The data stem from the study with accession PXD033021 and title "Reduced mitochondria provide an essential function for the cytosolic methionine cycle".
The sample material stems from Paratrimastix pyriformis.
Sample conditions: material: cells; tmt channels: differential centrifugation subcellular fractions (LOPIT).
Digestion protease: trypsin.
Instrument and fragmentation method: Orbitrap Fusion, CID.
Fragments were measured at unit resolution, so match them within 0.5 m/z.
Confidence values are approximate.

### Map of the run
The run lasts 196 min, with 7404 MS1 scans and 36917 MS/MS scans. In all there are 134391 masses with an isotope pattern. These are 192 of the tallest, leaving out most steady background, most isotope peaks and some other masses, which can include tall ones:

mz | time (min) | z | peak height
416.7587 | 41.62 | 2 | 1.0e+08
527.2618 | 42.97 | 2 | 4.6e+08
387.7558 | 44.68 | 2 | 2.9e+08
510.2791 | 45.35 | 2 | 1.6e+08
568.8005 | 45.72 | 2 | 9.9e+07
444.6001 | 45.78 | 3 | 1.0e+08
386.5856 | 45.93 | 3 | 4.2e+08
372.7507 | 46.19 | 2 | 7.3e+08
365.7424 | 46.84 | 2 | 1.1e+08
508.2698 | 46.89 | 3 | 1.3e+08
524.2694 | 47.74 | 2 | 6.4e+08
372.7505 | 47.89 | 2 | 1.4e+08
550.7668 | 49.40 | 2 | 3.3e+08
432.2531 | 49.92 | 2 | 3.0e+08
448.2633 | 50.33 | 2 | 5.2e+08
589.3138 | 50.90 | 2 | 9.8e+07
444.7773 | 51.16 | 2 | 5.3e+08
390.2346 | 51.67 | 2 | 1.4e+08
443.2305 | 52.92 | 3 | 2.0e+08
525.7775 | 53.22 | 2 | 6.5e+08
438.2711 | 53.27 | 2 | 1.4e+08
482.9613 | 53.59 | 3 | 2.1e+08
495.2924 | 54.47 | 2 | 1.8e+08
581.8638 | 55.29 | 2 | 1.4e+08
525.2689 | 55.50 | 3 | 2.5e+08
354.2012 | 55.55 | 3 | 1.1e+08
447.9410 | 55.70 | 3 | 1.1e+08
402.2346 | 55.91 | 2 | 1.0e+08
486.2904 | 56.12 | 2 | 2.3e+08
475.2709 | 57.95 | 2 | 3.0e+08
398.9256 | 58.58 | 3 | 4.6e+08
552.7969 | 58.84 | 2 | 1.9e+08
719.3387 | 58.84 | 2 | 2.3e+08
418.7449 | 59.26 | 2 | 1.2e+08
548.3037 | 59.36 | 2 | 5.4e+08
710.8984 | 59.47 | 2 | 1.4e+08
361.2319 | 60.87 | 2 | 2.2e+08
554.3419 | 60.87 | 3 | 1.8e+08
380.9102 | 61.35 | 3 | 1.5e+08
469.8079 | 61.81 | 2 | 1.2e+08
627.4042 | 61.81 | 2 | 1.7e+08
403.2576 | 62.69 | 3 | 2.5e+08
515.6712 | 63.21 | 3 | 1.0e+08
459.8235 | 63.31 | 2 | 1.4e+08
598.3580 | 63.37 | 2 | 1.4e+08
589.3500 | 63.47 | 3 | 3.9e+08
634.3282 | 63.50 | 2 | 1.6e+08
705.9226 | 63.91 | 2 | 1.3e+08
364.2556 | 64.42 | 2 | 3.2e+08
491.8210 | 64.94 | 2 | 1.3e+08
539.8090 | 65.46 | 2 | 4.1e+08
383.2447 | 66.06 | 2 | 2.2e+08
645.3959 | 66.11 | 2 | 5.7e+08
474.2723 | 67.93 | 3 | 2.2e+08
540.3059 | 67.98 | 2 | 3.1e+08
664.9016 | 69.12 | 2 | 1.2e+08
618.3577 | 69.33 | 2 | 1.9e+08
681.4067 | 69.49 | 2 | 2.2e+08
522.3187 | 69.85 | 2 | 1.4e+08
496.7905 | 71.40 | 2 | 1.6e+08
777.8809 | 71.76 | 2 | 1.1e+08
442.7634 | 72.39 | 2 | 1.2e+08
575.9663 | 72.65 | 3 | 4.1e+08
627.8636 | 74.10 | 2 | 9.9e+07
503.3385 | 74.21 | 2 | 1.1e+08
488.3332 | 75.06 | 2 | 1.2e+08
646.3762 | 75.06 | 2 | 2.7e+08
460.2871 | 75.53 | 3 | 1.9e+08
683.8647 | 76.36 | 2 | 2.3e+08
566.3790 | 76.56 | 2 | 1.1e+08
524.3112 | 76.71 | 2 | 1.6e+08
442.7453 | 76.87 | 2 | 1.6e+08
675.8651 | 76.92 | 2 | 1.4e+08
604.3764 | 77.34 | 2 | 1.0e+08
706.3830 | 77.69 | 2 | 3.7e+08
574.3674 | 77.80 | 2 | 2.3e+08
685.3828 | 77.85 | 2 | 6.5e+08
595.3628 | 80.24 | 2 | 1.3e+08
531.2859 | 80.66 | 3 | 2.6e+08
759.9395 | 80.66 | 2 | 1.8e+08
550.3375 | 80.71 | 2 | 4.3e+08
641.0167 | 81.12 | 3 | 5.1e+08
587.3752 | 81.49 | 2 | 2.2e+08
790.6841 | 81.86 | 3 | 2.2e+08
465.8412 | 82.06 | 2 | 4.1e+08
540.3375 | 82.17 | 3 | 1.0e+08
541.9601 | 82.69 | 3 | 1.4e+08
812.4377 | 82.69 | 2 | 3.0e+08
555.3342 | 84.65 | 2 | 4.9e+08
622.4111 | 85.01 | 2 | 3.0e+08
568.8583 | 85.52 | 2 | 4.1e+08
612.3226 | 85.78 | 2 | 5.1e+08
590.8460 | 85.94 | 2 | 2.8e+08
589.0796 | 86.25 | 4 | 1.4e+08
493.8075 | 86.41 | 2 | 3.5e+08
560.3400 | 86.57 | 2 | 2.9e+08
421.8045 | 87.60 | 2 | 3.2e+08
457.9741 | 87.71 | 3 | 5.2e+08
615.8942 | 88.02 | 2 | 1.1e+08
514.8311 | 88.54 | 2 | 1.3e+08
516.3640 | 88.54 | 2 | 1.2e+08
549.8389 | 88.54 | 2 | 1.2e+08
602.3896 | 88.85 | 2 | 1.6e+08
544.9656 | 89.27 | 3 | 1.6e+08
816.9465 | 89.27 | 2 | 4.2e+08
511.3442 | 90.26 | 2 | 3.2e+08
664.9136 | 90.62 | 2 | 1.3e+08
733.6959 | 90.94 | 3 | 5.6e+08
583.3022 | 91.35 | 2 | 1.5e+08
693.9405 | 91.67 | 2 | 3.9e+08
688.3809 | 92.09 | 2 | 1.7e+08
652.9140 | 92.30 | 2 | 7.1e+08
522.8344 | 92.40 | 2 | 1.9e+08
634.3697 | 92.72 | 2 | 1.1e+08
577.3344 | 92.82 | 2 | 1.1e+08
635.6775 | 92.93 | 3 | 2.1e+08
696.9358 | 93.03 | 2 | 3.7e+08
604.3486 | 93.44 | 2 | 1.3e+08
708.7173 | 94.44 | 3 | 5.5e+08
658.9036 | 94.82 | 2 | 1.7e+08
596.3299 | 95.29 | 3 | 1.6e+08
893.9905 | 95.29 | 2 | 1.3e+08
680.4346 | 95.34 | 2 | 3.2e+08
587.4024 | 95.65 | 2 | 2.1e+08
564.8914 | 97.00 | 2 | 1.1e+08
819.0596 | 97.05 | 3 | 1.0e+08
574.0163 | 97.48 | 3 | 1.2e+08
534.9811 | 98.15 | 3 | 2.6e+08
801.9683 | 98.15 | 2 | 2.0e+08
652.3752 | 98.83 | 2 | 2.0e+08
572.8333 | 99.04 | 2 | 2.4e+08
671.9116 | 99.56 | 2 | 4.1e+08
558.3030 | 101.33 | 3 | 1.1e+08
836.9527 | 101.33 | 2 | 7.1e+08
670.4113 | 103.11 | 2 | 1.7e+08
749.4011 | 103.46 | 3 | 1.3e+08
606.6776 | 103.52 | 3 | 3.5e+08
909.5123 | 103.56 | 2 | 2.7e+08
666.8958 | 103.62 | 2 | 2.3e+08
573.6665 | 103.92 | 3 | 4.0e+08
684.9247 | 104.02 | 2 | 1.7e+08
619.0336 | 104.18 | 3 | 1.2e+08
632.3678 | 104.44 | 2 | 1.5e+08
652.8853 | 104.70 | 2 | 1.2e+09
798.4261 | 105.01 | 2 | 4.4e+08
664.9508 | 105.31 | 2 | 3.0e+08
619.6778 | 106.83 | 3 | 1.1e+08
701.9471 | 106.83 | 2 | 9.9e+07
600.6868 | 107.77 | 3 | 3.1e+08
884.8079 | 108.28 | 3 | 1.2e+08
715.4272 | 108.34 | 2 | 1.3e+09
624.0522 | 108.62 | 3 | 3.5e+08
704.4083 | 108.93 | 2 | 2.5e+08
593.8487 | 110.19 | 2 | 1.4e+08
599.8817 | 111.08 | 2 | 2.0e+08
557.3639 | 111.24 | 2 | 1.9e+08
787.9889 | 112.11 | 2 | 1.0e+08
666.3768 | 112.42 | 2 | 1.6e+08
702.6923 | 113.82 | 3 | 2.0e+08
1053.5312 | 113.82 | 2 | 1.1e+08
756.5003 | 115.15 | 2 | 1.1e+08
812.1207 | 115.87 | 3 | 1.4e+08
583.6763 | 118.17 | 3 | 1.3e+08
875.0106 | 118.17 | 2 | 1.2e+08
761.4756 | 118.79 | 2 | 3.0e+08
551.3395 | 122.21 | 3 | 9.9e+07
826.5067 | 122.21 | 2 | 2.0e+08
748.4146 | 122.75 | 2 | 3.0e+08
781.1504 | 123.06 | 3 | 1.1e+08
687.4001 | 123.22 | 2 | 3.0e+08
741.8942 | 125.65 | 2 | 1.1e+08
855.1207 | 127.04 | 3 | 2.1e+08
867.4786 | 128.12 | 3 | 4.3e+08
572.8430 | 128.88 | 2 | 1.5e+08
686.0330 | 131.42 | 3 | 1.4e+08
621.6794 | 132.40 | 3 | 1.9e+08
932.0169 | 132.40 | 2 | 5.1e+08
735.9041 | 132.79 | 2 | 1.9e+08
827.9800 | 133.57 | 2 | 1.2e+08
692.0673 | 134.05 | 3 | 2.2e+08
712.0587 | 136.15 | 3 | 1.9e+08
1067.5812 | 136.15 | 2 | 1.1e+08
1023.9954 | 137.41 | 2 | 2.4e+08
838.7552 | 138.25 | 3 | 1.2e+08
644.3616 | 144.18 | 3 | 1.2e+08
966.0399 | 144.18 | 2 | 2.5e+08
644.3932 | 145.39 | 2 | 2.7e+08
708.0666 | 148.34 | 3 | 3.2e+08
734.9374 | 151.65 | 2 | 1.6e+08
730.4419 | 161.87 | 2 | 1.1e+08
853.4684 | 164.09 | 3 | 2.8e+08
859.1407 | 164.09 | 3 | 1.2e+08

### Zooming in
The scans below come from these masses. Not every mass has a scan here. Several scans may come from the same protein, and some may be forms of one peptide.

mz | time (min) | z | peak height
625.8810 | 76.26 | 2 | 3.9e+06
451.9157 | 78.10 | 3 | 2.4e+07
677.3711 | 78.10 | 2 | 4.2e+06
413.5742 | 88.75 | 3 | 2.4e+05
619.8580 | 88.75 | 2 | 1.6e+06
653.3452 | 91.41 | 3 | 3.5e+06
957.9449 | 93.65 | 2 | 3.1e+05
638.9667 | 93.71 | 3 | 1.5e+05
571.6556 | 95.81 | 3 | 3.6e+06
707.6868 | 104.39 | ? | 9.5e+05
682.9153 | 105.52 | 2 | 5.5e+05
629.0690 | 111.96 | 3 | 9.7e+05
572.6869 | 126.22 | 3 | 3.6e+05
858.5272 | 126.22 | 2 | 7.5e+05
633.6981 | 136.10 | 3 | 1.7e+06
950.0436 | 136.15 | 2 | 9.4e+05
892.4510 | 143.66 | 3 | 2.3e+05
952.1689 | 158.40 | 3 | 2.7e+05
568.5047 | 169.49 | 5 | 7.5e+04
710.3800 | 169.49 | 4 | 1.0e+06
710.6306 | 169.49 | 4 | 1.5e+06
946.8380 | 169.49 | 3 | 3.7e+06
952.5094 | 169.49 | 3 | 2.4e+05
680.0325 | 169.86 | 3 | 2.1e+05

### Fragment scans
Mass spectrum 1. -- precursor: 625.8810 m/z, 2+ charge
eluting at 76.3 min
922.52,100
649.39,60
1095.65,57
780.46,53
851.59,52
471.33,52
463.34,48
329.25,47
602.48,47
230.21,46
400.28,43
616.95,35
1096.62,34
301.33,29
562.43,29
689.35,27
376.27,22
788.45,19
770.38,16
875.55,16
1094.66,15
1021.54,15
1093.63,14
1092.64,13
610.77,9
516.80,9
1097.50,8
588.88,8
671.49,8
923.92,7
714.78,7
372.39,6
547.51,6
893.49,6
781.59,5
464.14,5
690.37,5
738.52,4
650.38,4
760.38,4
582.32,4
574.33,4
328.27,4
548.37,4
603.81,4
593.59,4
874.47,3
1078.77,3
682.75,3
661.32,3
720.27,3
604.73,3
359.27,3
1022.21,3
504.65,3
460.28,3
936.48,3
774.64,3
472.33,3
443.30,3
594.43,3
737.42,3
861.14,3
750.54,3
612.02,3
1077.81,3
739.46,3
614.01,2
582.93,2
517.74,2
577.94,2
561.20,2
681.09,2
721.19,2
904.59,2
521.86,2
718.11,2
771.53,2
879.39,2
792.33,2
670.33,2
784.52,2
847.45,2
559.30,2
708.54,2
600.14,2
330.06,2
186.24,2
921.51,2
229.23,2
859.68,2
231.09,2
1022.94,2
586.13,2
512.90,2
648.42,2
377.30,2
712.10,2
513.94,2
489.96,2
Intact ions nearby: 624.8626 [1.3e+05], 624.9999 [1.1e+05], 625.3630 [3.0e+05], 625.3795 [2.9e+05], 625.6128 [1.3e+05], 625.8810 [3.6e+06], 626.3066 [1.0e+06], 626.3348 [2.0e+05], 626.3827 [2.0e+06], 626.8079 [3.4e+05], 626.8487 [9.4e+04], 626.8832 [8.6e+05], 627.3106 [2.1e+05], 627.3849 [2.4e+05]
Call: (+229.16)-VAAMSVSK(+229.16)
Certainty: almost certain
Runners-up: n/a
From: RNA helicase (PAPYR_278, A0ABQ8UVB4)
Annotation:
- a1, 301.33
- b1, 329.25
- y1-NH3, 359.27
- a2, 372.39
- y1, 376.27
- y1 13C, 377.30
- b2, 400.28
- a3, 443.30
- y2, 463.34
- y2 13C, 464.14
- b3, 471.33
- b3 13C, 472.33
- y3, 562.43
- a4, 574.33
- b4, 602.48
- prec-H2O(2+), 616.95
- y4, 649.39
- y4 13C, 650.38
- b5, 689.35
- b5 13C, 690.37
- b6-H2O, 770.38
- b6-H2O 13C, 771.53
- y5, 780.46
- y5 13C, 781.59
- b6, 788.45
- y6, 851.59
- b7, 875.55
- y7-H2O, 904.59
- y7, 922.52

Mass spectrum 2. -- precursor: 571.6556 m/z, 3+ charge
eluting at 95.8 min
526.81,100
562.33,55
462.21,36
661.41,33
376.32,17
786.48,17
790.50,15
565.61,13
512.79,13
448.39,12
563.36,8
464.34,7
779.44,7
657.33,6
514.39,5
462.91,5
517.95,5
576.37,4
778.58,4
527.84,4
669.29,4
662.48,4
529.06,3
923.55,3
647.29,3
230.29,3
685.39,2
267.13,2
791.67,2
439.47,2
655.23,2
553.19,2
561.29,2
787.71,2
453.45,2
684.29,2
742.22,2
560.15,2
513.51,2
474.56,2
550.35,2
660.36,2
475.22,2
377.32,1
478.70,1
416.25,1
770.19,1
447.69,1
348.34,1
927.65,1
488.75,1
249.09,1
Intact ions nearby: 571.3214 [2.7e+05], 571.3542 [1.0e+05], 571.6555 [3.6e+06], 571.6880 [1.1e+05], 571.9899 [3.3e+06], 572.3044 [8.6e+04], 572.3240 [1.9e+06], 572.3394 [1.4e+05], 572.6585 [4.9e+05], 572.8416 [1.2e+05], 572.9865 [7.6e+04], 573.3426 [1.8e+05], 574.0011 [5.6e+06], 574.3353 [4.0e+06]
Call: (+229.16)-WLQEHEVWK(+229.16)
Certainty: almost certain
Runners-up: n/a
From: asparagine--tRNA ligase (PAPYR_7293, A0ABQ8UDE5)
Annotation:
- y1, 376.32
- y1 13C, 377.32
- b5(2+), 462.21
- y5(2+), 464.34
- b6-H2O(2+), 517.95
- b6(2+), 526.81
- y2, 562.33
- y2 13C, 563.36
- prec-H2O(3+), 565.61
- b7(2+), 576.37
- b3, 657.33
- y3, 661.41
- y3 13C, 662.48
- b8(2+), 669.29
- b4, 786.48
- y4, 790.50
- y4 13C, 791.67
- b5, 923.55

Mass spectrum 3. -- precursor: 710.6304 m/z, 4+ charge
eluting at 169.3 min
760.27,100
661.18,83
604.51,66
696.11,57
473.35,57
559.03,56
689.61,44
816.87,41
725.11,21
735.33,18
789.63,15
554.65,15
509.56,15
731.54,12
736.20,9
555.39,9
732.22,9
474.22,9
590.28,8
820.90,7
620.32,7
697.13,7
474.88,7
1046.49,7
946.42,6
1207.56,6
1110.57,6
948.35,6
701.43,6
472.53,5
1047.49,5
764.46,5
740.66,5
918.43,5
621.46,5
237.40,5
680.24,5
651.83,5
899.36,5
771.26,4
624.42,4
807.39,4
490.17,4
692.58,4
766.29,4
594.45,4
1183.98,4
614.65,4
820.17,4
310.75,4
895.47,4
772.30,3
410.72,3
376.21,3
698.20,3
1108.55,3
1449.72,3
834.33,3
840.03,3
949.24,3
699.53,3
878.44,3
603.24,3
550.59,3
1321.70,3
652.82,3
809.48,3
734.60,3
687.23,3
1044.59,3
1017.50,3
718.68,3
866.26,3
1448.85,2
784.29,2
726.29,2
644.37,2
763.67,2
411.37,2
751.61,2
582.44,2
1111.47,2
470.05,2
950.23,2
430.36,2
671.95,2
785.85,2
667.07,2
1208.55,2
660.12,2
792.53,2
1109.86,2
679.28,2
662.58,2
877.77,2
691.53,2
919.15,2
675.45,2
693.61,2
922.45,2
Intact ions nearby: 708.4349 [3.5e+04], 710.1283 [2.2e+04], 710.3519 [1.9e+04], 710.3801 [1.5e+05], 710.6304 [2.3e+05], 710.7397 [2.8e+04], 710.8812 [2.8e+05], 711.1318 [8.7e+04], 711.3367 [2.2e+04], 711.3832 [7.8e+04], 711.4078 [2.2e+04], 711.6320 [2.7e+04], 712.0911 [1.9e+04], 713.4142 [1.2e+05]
Call: (+229.16)-DGTGFLQC(+57.02)VLGAPMIQSVDFPK(+229.16) isolated at M+1
Certainty: almost certain
Runners-up: n/a
From: asparagine--tRNA ligase (PAPYR_7293, A0ABQ8UDE5)
Annotation:
- y1, 376.21
- y2, 473.35
- y2 13C, 474.22
- b8(2+), 554.65
- b9(2+), 604.51
- y3, 620.32
- b11(2+), 689.61
- y10(2+), 696.11
- b12(2+), 725.11
- y11(2+), 731.54
- y4, 735.33
- y4 13C, 736.20
- y12(2+), 760.27
- y13(2+), 816.87
- y5, 834.33
- b7, 948.35
- b7 13C, 949.24
- b8, 1108.55
- b9, 1207.56
- b9 13C, 1208.55
- b12, 1448.85

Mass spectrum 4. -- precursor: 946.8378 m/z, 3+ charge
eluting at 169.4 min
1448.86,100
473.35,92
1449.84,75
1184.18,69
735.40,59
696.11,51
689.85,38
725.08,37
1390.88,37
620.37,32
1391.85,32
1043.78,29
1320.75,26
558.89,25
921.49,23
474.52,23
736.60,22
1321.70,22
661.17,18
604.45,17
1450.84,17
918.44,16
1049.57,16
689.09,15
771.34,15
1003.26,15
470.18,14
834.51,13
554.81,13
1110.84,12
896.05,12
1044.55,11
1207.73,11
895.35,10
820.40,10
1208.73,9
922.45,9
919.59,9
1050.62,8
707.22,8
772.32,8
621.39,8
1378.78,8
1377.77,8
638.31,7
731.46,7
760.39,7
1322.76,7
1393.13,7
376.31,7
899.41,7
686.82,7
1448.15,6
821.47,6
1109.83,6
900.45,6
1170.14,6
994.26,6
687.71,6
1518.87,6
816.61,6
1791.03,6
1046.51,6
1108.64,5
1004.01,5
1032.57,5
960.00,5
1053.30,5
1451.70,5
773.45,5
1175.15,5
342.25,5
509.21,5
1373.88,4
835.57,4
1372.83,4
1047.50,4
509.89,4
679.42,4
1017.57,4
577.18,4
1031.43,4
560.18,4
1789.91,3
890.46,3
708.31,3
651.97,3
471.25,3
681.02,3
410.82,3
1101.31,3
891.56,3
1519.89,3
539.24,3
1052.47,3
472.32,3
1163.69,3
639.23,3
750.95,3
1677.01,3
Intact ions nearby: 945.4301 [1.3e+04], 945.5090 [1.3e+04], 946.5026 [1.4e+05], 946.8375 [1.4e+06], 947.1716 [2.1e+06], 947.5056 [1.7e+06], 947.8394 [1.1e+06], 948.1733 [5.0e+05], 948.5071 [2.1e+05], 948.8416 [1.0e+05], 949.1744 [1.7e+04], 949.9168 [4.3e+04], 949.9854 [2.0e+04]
Call: (+229.16)-DGTGFLQC(+57.02)VLGAPMIQSVDFPK(+229.16)
Certainty: almost certain
Runners-up: n/a
From: asparagine--tRNA ligase (PAPYR_7293, A0ABQ8UDE5)
Annotation:
- y1, 376.31
- y2, 473.35
- y2 13C, 474.52
- b8(2+), 554.81
- b4, 560.18
- b9(2+), 604.45
- y3, 620.37
- y3 13C, 621.39
- a5, 679.42
- b11(2+), 689.85
- y10(2+), 696.11
- b5, 707.22
- b5 13C, 708.31
- b12(2+), 725.08
- y11(2+), 731.46
- y4, 735.40
- y4 13C, 736.60
- y12-H2O(2+), 750.95
- b6, 820.40
- b6 13C, 821.47
- y5, 834.51
- y5 13C, 835.57
- b15(2+), 895.35
- y6, 921.49
- y6 13C, 922.45
- b17(2+), 1003.26
- y7-NH3, 1032.57
- b18-H2O(2+), 1043.78
- y7, 1049.57
- y7 13C, 1050.62
- b8, 1108.64
- b9, 1207.73
- b9 13C, 1208.73
- b10, 1320.75
- b10 13C, 1321.70
- y10-H2O, 1372.83
- b11, 1377.77
- b11 13C, 1378.78
- y10, 1390.88
- y10 13C, 1391.85
- b12, 1448.86
- b12 13C, 1449.84
- y12, 1518.87
- y12 13C, 1519.89
- b15, 1789.91

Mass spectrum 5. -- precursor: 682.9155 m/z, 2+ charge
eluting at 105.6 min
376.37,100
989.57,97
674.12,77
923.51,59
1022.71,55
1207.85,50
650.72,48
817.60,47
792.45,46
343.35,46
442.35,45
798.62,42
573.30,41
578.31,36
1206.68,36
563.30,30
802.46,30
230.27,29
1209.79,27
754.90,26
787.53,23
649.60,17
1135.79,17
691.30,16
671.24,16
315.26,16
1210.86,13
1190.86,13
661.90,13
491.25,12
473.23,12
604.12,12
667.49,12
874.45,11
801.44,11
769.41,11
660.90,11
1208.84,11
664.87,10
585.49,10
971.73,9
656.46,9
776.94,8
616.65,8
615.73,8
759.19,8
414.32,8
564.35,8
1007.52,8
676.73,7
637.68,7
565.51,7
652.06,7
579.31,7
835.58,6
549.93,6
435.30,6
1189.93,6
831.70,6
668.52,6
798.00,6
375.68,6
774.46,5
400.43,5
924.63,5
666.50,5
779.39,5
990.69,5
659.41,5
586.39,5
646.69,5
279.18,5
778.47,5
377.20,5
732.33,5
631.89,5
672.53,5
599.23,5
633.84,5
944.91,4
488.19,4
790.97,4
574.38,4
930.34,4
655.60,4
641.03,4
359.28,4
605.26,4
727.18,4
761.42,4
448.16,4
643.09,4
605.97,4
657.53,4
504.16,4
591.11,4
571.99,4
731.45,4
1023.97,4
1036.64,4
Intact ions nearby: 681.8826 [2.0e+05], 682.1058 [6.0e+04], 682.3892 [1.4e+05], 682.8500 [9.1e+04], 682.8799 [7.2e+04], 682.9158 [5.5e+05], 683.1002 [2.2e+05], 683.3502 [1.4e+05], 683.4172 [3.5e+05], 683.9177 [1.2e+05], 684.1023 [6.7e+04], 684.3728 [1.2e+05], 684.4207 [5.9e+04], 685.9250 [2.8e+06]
Call: (+229.16)-LVMTLSDK(+229.16)
Certainty: almost certain
Runners-up: n/a
From: Exoskeleton protein RP43 (PAPYR_3581, A0ABQ8UP16)
Annotation:
- a1, 315.26
- b1, 343.35
- y1-NH3, 359.28
- y1, 376.37
- y1 13C, 377.20
- a2, 414.32
- b2, 442.35
- y2-H2O, 473.23
- y2, 491.25
- b3, 573.30
- b3 13C, 574.38
- y3, 578.31
- y3 13C, 579.31
- b4-H2O, 656.46
- b4-H2O 13C, 657.53
- prec-H2O(2+), 674.12
- y4, 691.30
- b5-H2O, 769.41
- y5-H2O, 774.46
- b5, 787.53
- y5, 792.45
- b6, 874.45
- y6, 923.51
- y6 13C, 924.63
- b7, 989.57
- b7 13C, 990.69
- y7, 1022.71

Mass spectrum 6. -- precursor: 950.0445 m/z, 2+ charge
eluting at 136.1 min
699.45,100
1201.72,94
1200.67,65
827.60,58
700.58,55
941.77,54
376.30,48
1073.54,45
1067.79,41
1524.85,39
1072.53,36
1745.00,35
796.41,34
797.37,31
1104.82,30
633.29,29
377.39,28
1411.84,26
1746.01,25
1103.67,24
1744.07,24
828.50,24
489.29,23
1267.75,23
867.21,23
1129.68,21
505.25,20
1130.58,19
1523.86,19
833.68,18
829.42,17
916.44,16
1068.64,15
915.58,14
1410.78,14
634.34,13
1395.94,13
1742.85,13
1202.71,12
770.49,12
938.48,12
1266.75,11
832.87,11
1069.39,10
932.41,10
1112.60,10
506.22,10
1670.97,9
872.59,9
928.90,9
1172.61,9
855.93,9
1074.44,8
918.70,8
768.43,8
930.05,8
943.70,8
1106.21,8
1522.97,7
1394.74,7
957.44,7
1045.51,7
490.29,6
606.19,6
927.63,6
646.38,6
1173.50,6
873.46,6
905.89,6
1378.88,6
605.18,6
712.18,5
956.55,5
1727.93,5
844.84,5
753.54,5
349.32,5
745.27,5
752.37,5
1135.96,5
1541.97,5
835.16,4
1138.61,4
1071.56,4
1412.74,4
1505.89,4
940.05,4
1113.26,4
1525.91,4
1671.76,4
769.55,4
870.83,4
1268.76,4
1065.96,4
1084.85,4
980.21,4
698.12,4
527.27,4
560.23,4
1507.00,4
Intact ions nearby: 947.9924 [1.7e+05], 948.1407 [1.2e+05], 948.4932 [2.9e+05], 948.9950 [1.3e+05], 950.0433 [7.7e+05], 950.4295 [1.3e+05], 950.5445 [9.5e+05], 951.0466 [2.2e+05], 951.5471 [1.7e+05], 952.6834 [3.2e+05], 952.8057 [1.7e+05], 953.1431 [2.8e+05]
Call: (+229.16)-FQQYFEGAPLLK(+229.16)
Certainty: almost certain
Runners-up: n/a
From: RNA helicase (PAPYR_278, A0ABQ8UVB4)
Annotation:
- a1, 349.32
- y1, 376.30
- y2, 489.29
- y2 13C, 490.29
- b2, 505.25
- b3, 633.29
- b3 13C, 634.34
- y10(2+), 698.12
- y4, 699.45
- y4 13C, 700.58
- y5-NH3, 753.54
- a4, 768.43
- y5, 770.49
- b4, 796.41
- y6, 827.60
- y6 13C, 828.50
- a5, 915.58
- y7, 956.55
- b6, 1072.53
- y8, 1103.67
- b7-NH3, 1112.60
- b7, 1129.68
- a8, 1172.61
- b8, 1200.67
- y9, 1266.75
- y10, 1394.74
- b10, 1410.78
- y11, 1522.97
- b11, 1523.86

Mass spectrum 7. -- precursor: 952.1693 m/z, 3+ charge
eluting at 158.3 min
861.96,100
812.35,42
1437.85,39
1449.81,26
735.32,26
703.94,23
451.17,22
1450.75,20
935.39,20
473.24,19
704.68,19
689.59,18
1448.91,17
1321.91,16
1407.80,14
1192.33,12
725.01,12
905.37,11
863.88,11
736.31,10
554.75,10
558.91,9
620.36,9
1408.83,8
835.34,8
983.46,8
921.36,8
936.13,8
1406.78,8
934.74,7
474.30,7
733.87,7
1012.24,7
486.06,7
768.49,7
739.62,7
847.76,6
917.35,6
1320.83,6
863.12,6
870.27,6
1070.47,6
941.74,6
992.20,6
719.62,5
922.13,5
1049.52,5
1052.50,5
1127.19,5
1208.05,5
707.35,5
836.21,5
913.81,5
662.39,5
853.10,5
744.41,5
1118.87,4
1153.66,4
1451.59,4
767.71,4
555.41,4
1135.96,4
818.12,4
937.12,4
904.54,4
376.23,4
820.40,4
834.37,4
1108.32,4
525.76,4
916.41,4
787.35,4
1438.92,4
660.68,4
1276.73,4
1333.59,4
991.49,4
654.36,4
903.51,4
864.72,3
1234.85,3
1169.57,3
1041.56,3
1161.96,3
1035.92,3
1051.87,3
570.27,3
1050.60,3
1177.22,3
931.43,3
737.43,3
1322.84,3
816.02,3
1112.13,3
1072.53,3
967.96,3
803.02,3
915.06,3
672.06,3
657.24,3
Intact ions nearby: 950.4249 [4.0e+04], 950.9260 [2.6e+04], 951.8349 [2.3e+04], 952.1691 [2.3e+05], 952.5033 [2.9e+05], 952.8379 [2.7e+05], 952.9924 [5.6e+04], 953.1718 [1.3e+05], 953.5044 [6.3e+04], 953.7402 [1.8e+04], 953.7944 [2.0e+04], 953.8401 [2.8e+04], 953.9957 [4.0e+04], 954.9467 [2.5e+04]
Compared with scan 4, the neutral mass is about 15.99 Da heavier. Recurring here: scan 4's b12(2+), y1, y2, y3, y4, y5, y6 and y7. Moved by the same mass, divided by the ion's charge: scan 4's y10 to 1406.78, y10(2+) to 703.94.
Call: (+229.16)-DGTGFLQC(+57.02)VLGAPM(+15.99)IQSVDFPK(+229.16)
Certainty: almost certain
Runners-up: n/a
From: asparagine--tRNA ligase (PAPYR_7293, A0ABQ8UDE5)
Annotation:
- y1, 376.23
- y2, 473.24
- y2 13C, 474.30
- b8(2+), 554.75
- y3, 620.36
- b11(2+), 689.59
- y10(2+), 703.94
- b5, 707.35
- b12(2+), 725.01
- y4, 735.32
- y4 13C, 736.31
- b6, 820.40
- y5, 834.37
- y6, 921.36
- y7, 1049.52
- y7 13C, 1050.60
- y10, 1406.78
- b12, 1448.91

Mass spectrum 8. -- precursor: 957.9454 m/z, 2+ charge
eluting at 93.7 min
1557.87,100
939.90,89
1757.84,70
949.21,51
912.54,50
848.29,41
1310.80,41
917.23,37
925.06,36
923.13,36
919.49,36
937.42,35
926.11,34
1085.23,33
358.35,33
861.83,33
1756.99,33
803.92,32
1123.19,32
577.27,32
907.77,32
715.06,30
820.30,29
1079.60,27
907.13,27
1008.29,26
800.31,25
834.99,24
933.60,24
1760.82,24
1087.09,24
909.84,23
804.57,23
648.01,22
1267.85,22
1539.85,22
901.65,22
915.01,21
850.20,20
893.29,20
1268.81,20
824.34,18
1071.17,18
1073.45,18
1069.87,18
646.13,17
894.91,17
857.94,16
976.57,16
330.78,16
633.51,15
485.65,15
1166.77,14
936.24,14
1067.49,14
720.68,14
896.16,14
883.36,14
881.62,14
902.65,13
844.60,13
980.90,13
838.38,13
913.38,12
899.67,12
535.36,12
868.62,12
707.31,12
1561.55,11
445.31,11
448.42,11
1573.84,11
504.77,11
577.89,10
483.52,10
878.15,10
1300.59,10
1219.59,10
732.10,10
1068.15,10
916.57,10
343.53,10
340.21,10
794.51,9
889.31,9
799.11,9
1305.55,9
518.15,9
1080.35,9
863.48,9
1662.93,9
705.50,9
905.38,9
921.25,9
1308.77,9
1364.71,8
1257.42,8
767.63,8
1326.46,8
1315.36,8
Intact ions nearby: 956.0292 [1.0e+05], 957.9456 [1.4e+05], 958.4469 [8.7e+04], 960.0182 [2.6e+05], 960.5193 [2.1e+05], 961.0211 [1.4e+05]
Call: (+229.16)-QSC(+57.02)GWC(+57.02)ASTLSC(+57.02)LR
Certainty: almost certain
Runners-up: n/a
From: Exoskeleton protein RP43 (PAPYR_3581, A0ABQ8UP16)
Annotation:
- b1, 358.35
- b2, 445.31
- y3, 448.42
- y4, 535.36
- a3, 577.27
- b5, 848.29
- y8, 907.77
- prec-H2O(2+), 949.21
- y9, 1067.49
- b7, 1079.60
- b8, 1166.77
- b9, 1267.85
- b9 13C, 1268.81
- y11, 1310.80
- y13, 1557.87

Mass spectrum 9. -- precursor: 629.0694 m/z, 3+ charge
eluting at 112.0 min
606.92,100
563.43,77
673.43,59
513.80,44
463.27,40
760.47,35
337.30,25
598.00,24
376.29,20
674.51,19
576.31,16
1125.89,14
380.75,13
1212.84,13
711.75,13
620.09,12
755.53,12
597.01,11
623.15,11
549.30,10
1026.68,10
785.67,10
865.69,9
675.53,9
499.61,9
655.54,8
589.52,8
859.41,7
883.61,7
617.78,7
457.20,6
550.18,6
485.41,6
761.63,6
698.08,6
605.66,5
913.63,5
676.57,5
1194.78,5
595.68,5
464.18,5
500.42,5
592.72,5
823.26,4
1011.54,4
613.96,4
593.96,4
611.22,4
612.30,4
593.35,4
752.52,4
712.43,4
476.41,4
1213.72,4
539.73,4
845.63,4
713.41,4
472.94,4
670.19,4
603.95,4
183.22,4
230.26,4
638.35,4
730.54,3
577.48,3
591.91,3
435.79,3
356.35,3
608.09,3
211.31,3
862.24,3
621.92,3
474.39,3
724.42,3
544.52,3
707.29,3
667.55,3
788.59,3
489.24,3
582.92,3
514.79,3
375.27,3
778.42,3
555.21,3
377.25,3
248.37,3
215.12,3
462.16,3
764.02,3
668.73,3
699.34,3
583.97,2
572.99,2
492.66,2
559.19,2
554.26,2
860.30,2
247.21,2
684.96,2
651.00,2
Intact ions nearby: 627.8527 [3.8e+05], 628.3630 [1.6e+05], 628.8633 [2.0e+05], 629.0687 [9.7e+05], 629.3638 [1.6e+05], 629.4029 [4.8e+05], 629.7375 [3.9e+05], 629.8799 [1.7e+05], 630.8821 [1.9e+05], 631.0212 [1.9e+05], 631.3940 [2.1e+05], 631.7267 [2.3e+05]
Call: (+229.16)-VRVESLLVSPISK(+229.16)
Certainty: almost certain
Runners-up: n/a
From: RNA helicase (PAPYR_278, A0ABQ8UVB4)
Annotation:
- y4(2+), 337.30
- y1, 376.29
- y1 13C, 377.25
- y5(2+), 380.75
- y2, 463.27
- y2 13C, 464.18
- b2, 485.41
- b7(2+), 513.80
- b8(2+), 563.43
- y3, 576.31
- y3 13C, 577.48
- b9-H2O(2+), 598.00
- b9(2+), 606.92
- prec-H2O(3+), 623.15
- b10(2+), 655.54
- y4, 673.43
- y4 13C, 674.51
- b11(2+), 711.75
- b12(2+), 755.53
- y5, 760.47
- y5 13C, 761.63
- b6, 913.63
- b7, 1026.68
- b9-H2O, 1194.78
- b9, 1212.84
- b9 13C, 1213.72

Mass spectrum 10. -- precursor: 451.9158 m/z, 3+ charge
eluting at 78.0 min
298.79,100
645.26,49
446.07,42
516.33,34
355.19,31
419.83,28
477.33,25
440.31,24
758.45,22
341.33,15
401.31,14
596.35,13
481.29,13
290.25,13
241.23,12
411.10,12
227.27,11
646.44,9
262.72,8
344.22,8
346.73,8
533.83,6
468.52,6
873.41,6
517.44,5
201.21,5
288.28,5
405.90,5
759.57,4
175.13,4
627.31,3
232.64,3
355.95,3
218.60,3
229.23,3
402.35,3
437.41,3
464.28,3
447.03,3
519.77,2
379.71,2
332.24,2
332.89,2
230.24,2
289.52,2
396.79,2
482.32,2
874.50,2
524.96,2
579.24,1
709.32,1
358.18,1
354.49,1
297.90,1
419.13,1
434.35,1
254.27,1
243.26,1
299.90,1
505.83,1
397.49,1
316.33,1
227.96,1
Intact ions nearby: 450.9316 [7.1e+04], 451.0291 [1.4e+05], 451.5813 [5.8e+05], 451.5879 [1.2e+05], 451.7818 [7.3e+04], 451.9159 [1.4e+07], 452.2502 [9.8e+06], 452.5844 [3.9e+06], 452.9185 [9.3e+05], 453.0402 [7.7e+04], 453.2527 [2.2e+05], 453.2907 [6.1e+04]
Call: (+229.16)-NHDLEDLIR
Certainty: almost certain
Runners-up: n/a
From: asparagine--tRNA ligase (PAPYR_7293, A0ABQ8UDE5)
Annotation:
- y1, 175.13
- y3(2+), 201.21
- b2(2+), 241.23
- y2, 288.28
- b3(2+), 298.79
- b1, 344.22
- b4(2+), 355.19
- y3, 401.31
- y3 13C, 402.35
- b5(2+), 419.83
- y7(2+), 437.41
- prec-H2O(3+), 446.07
- b2-NH3, 464.28
- b6(2+), 477.33
- b2, 481.29
- b2 13C, 482.32
- y4, 516.33
- y4 13C, 517.44
- b7(2+), 533.83
- b3, 596.35
- y5-H2O, 627.31
- y5, 645.26
- y5 13C, 646.44
- y6, 758.45
- y6 13C, 759.57
- y7, 873.41
- y7 13C, 874.50

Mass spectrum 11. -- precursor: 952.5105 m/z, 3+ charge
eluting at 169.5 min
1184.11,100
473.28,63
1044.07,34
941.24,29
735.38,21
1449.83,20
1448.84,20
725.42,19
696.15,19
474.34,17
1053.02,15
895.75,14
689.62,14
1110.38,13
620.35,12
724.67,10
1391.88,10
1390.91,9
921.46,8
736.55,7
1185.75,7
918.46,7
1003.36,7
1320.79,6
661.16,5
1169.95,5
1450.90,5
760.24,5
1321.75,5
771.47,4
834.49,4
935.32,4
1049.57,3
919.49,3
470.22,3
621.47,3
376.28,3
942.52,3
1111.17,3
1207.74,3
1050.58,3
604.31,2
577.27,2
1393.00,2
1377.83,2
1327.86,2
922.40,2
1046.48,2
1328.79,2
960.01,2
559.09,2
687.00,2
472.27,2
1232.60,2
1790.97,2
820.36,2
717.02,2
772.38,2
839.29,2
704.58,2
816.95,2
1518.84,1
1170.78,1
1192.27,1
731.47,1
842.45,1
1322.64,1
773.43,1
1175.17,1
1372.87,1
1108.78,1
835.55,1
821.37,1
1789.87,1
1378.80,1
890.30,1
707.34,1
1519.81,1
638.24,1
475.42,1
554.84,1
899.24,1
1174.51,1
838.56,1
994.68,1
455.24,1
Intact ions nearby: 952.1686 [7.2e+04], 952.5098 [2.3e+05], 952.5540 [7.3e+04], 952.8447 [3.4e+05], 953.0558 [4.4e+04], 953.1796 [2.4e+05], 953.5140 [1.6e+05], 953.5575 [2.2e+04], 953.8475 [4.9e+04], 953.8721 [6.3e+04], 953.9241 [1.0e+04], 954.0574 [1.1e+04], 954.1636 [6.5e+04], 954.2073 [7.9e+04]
Call: (+229.16)-DGTGFLQC(+57.02)VLGAPM(+15.99)IQSVDFPK(+229.16) isolated at M+1
Certainty: more likely than not
Runners-up: (+229.16)-DGTGFLQC(+57.02)VLGAPM(+15.99)IQ(+0.98)SVDFPK(+229.16) (less likely)
A deamidated peptide is hard to tell from a heavier isotope of the unmodified one.
From: asparagine--tRNA ligase (PAPYR_7293, A0ABQ8UDE5)
Annotation (first sequence):
- y1, 376.28
- y2, 473.28
- y2 13C, 474.34
- b9(2+), 604.31
- y3, 620.35
- y3 13C, 621.47
- b11(2+), 689.62
- b12(2+), 724.67
- y4, 735.38
- y4 13C, 736.55
- y5, 834.49
- y5 13C, 835.55
- y6, 921.46
- y6 13C, 922.40
- y7, 1049.57
- y7 13C, 1050.58
- b9, 1207.74
- b10, 1320.79
- b10 13C, 1321.75
- b11, 1377.83
- b11 13C, 1378.80
- b12, 1448.84
- b12 13C, 1449.83

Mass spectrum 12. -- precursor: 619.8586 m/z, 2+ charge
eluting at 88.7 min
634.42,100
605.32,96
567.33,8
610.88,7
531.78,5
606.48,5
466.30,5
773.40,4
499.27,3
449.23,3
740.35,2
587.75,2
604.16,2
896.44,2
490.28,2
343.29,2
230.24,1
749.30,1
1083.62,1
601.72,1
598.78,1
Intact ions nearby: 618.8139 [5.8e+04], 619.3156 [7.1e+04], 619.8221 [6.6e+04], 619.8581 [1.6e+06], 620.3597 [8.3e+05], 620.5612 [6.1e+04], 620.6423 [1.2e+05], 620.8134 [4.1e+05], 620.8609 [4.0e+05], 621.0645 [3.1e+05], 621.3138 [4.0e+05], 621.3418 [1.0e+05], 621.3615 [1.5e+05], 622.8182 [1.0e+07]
Call: (+229.16)-IFDPAPPPR
Certainty: almost certain
Runners-up: n/a
From: RNA helicase (PAPYR_278, A0ABQ8UVB4)
Annotation:
- y4-NH3, 449.23
- y4, 466.30
- b2, 490.28
- b3, 605.32
- b3 13C, 606.48
- prec-H2O(2+), 610.88
- y6, 634.42
- b5, 773.40

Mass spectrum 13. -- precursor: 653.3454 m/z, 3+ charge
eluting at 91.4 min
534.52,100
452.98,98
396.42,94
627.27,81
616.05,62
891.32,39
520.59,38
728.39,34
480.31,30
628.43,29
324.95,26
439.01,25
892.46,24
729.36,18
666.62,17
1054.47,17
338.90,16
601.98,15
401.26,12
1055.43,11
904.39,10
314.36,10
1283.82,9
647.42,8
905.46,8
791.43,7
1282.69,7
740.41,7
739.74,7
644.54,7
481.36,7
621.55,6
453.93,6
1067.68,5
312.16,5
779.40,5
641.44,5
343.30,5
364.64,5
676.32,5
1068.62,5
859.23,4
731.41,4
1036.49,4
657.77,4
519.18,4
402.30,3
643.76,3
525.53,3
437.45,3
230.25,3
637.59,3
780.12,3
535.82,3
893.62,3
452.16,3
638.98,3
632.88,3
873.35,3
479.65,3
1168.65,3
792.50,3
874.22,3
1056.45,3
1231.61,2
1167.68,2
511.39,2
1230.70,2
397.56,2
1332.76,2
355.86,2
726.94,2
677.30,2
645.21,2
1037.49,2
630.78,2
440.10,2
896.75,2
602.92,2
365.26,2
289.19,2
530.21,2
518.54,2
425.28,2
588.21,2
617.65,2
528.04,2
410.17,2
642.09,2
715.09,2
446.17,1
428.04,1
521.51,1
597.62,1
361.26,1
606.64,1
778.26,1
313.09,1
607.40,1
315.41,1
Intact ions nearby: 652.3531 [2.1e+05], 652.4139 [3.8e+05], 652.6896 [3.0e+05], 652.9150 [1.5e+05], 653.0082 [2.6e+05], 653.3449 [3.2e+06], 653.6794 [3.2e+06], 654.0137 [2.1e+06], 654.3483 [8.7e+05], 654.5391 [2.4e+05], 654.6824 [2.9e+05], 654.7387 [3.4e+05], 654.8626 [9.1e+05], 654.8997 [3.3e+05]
Call: (+229.16)-LHPVDIYYTPEPER
Certainty: almost certain
Runners-up: n/a
From: RNA helicase (PAPYR_278, A0ABQ8UVB4)
Annotation:
- y5(2+), 314.36
- b4(2+), 338.90
- b1, 343.30
- y6(2+), 364.64
- b5(2+), 396.42
- y3, 401.26
- y3 13C, 402.30
- b6(2+), 452.98
- b2, 480.31
- b2 13C, 481.36
- b7(2+), 534.52
- b8(2+), 616.05
- y5, 627.27
- y5 13C, 628.43
- prec-H2O(3+), 647.42
- b9(2+), 666.62
- y6, 728.39
- y6 13C, 729.36
- b11(2+), 779.40
- b5, 791.43
- b5 13C, 792.50
- y7-H2O, 873.35
- y7, 891.32
- b6, 904.39
- y8-H2O, 1036.49
- y8-H2O 13C, 1037.49
- y8, 1054.47
- y8 13C, 1055.43
- b7, 1067.68
- y9, 1167.68
- b8, 1230.70
- y10, 1282.69

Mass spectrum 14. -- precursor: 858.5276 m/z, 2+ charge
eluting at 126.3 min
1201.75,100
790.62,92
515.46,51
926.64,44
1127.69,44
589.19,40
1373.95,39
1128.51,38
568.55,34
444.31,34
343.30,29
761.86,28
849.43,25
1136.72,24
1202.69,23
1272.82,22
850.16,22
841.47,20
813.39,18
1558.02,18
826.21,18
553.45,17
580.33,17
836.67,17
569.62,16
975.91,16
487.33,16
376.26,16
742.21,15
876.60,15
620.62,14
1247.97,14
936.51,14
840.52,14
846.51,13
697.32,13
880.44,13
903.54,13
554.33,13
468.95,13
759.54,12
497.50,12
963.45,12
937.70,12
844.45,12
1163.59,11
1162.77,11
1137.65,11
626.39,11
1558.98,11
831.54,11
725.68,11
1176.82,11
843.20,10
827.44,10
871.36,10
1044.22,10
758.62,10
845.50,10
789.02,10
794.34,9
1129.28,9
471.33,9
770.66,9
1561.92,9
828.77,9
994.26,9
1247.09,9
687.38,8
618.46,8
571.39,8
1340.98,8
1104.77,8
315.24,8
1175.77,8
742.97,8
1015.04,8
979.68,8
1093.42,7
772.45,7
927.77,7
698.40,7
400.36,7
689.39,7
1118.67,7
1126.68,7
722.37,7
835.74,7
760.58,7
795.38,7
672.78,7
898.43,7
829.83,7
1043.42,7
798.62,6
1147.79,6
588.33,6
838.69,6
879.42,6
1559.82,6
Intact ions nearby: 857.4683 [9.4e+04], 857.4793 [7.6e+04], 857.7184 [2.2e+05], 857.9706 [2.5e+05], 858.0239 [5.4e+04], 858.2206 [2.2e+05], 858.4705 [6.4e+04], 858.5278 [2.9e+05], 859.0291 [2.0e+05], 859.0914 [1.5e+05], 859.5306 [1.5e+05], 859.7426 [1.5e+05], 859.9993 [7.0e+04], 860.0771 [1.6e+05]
Call: (+229.16)-LTAPSNLPLGFK(+229.16)
Certainty: almost certain
Runners-up: n/a
From: Exoskeleton protein RP43 (PAPYR_3581, A0ABQ8UP16)
Annotation:
- a1, 315.24
- b1, 343.30
- y1, 376.26
- b2, 444.31
- a3, 487.33
- b3, 515.46
- y3, 580.33
- y5-H2O, 772.45
- y5, 790.62
- b6, 813.39
- prec-H2O(2+), 849.43
- y6, 903.54
- b7, 926.64
- b7 13C, 927.77
- y8, 1104.77
- b9-H2O, 1118.67
- b9, 1136.72
- b9 13C, 1137.65
- b10-H2O, 1175.77
- b10-NH3, 1176.82
- y9, 1201.75
- y9 13C, 1202.69
- y10, 1272.82
- b11, 1340.98
- y11, 1373.95

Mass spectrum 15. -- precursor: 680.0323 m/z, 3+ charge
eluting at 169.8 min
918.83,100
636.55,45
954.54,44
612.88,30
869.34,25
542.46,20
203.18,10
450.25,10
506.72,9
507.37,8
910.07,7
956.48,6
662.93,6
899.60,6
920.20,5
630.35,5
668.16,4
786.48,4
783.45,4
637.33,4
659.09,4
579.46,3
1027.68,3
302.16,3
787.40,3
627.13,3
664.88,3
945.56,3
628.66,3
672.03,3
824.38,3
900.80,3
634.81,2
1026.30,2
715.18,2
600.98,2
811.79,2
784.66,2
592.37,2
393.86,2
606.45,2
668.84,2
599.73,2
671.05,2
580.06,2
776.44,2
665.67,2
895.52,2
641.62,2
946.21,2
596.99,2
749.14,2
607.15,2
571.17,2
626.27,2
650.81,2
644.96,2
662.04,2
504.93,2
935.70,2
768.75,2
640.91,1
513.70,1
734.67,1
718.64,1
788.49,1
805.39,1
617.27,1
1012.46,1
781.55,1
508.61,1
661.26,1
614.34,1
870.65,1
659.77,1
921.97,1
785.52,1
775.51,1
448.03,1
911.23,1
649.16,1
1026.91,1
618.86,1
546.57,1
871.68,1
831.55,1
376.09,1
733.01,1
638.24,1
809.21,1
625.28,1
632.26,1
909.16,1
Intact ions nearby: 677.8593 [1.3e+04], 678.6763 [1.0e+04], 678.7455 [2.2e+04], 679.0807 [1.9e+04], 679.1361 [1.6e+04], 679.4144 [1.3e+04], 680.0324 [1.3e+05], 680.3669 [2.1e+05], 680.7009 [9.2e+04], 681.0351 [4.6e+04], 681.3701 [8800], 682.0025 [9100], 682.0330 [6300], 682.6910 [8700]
Call: no peptide assigned

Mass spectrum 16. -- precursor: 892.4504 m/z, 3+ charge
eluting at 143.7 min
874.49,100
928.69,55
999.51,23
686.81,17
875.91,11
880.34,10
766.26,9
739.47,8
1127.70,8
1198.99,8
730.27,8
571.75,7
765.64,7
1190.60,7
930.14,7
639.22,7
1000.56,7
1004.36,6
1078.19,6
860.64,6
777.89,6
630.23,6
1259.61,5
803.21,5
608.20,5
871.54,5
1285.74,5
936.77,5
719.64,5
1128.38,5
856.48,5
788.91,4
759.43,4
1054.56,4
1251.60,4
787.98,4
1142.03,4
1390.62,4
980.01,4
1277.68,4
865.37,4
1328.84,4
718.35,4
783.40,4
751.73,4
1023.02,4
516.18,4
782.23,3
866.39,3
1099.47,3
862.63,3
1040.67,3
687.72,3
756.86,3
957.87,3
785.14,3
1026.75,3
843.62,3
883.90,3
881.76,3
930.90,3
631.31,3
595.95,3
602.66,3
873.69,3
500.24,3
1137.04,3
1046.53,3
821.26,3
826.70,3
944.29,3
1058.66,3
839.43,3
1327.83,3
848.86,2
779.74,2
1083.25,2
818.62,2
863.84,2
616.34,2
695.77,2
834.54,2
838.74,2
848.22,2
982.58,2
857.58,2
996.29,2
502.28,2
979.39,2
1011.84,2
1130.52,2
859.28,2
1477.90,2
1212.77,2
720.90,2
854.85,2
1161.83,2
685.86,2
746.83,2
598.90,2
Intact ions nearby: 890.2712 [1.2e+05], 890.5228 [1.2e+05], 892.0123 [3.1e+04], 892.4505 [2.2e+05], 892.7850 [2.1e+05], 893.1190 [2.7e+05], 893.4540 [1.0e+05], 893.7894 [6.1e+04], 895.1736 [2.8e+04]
Call: (+229.16)-VESADSADWSLSAQAPLSDLDLR
Certainty: almost certain
Runners-up: n/a
From: Exoskeleton protein RP43 (PAPYR_3581, A0ABQ8UP16)
Annotation:
- b4, 616.34
- b11-H2O(2+), 686.81
- y6, 718.35
- b12(2+), 739.47
- b13-H2O(2+), 766.26
- b15(2+), 874.49
- y8, 928.69
- y9, 999.51
- y9 13C, 1000.56
- y10, 1127.70
- b9, 1190.60
- y11, 1198.99
- b10, 1277.68
- y12, 1285.74
- b12, 1477.90

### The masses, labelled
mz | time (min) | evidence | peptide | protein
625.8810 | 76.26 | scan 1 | (+229.16)-VAAMSVSK(+229.16) | RNA helicase (A0ABQ8UVB4)
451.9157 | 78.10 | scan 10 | (+229.16)-NHDLEDLIR | asparagine--tRNA ligase (A0ABQ8UDE5)
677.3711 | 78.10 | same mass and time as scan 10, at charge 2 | (+229.16)-NHDLEDLIR | asparagine--tRNA ligase (A0ABQ8UDE5)
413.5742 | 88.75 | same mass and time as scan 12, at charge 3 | (+229.16)-IFDPAPPPR | RNA helicase (A0ABQ8UVB4)
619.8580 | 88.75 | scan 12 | (+229.16)-IFDPAPPPR | RNA helicase (A0ABQ8UVB4)
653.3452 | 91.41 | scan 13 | (+229.16)-LHPVDIYYTPEPER | RNA helicase (A0ABQ8UVB4)
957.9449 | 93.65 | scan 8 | (+229.16)-QSC(+57.02)GWC(+57.02)ASTLSC(+57.02)LR | Exoskeleton protein RP43 (A0ABQ8UP16)
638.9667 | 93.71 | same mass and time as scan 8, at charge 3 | (+229.16)-QSC(+57.02)GWC(+57.02)ASTLSC(+57.02)LR | Exoskeleton protein RP43 (A0ABQ8UP16)
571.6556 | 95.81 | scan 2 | (+229.16)-WLQEHEVWK(+229.16) | asparagine--tRNA ligase (A0ABQ8UDE5)
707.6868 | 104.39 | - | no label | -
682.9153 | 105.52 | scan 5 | (+229.16)-LVMTLSDK(+229.16) | Exoskeleton protein RP43 (A0ABQ8UP16)
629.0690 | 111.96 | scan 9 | (+229.16)-VRVESLLVSPISK(+229.16) | RNA helicase (A0ABQ8UVB4)
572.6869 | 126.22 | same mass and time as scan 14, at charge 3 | (+229.16)-LTAPSNLPLGFK(+229.16) | Exoskeleton protein RP43 (A0ABQ8UP16)
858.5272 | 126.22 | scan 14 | (+229.16)-LTAPSNLPLGFK(+229.16) | Exoskeleton protein RP43 (A0ABQ8UP16)
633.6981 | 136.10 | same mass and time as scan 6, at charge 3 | (+229.16)-FQQYFEGAPLLK(+229.16) | RNA helicase (A0ABQ8UVB4)
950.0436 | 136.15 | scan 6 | (+229.16)-FQQYFEGAPLLK(+229.16) | RNA helicase (A0ABQ8UVB4)
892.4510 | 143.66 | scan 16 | (+229.16)-VESADSADWSLSAQAPLSDLDLR | Exoskeleton protein RP43 (A0ABQ8UP16)
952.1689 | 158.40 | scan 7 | (+229.16)-DGTGFLQC(+57.02)VLGAPM(+15.99)IQSVDFPK(+229.16) | asparagine--tRNA ligase (A0ABQ8UDE5)
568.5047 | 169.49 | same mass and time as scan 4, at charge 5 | (+229.16)-DGTGFLQC(+57.02)VLGAPMIQSVDFPK(+229.16) | asparagine--tRNA ligase (A0ABQ8UDE5)
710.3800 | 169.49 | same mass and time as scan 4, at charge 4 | (+229.16)-DGTGFLQC(+57.02)VLGAPMIQSVDFPK(+229.16) | asparagine--tRNA ligase (A0ABQ8UDE5)
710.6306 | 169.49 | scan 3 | (+229.16)-DGTGFLQC(+57.02)VLGAPMIQSVDFPK(+229.16) isolated at M+1 | asparagine--tRNA ligase (A0ABQ8UDE5)
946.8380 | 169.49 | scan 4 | (+229.16)-DGTGFLQC(+57.02)VLGAPMIQSVDFPK(+229.16) | asparagine--tRNA ligase (A0ABQ8UDE5)
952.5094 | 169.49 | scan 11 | (+229.16)-DGTGFLQC(+57.02)VLGAPM(+15.99)IQSVDFPK(+229.16) isolated at M+1 (uncertain) | asparagine--tRNA ligase (A0ABQ8UDE5)
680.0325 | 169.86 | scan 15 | no label | -

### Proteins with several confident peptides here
- Scans 1, 6, 9, 12 and 13: 5 peptides of RNA helicase (PAPYR_278, A0ABQ8UVB4). These scans cover residues 1160-1167, 1264-1275, 1280-1293, 1363-1371 and 1415-1427 of its 1791 residues.
- Scans 2, 3, 4, 7, 10 and 11: 3 peptides of asparagine--tRNA ligase (PAPYR_7293, A0ABQ8UDE5). These scans cover residues 146-167, 389-397 and 471-479 of its 540 residues.
- Scans 5, 8, 14 and 16: 4 peptides of Exoskeleton protein RP43 (PAPYR_3581, A0ABQ8UP16). These scans cover residues 793-804, 1562-1575, 1691-1713 and 2427-2434 of its 3550 residues.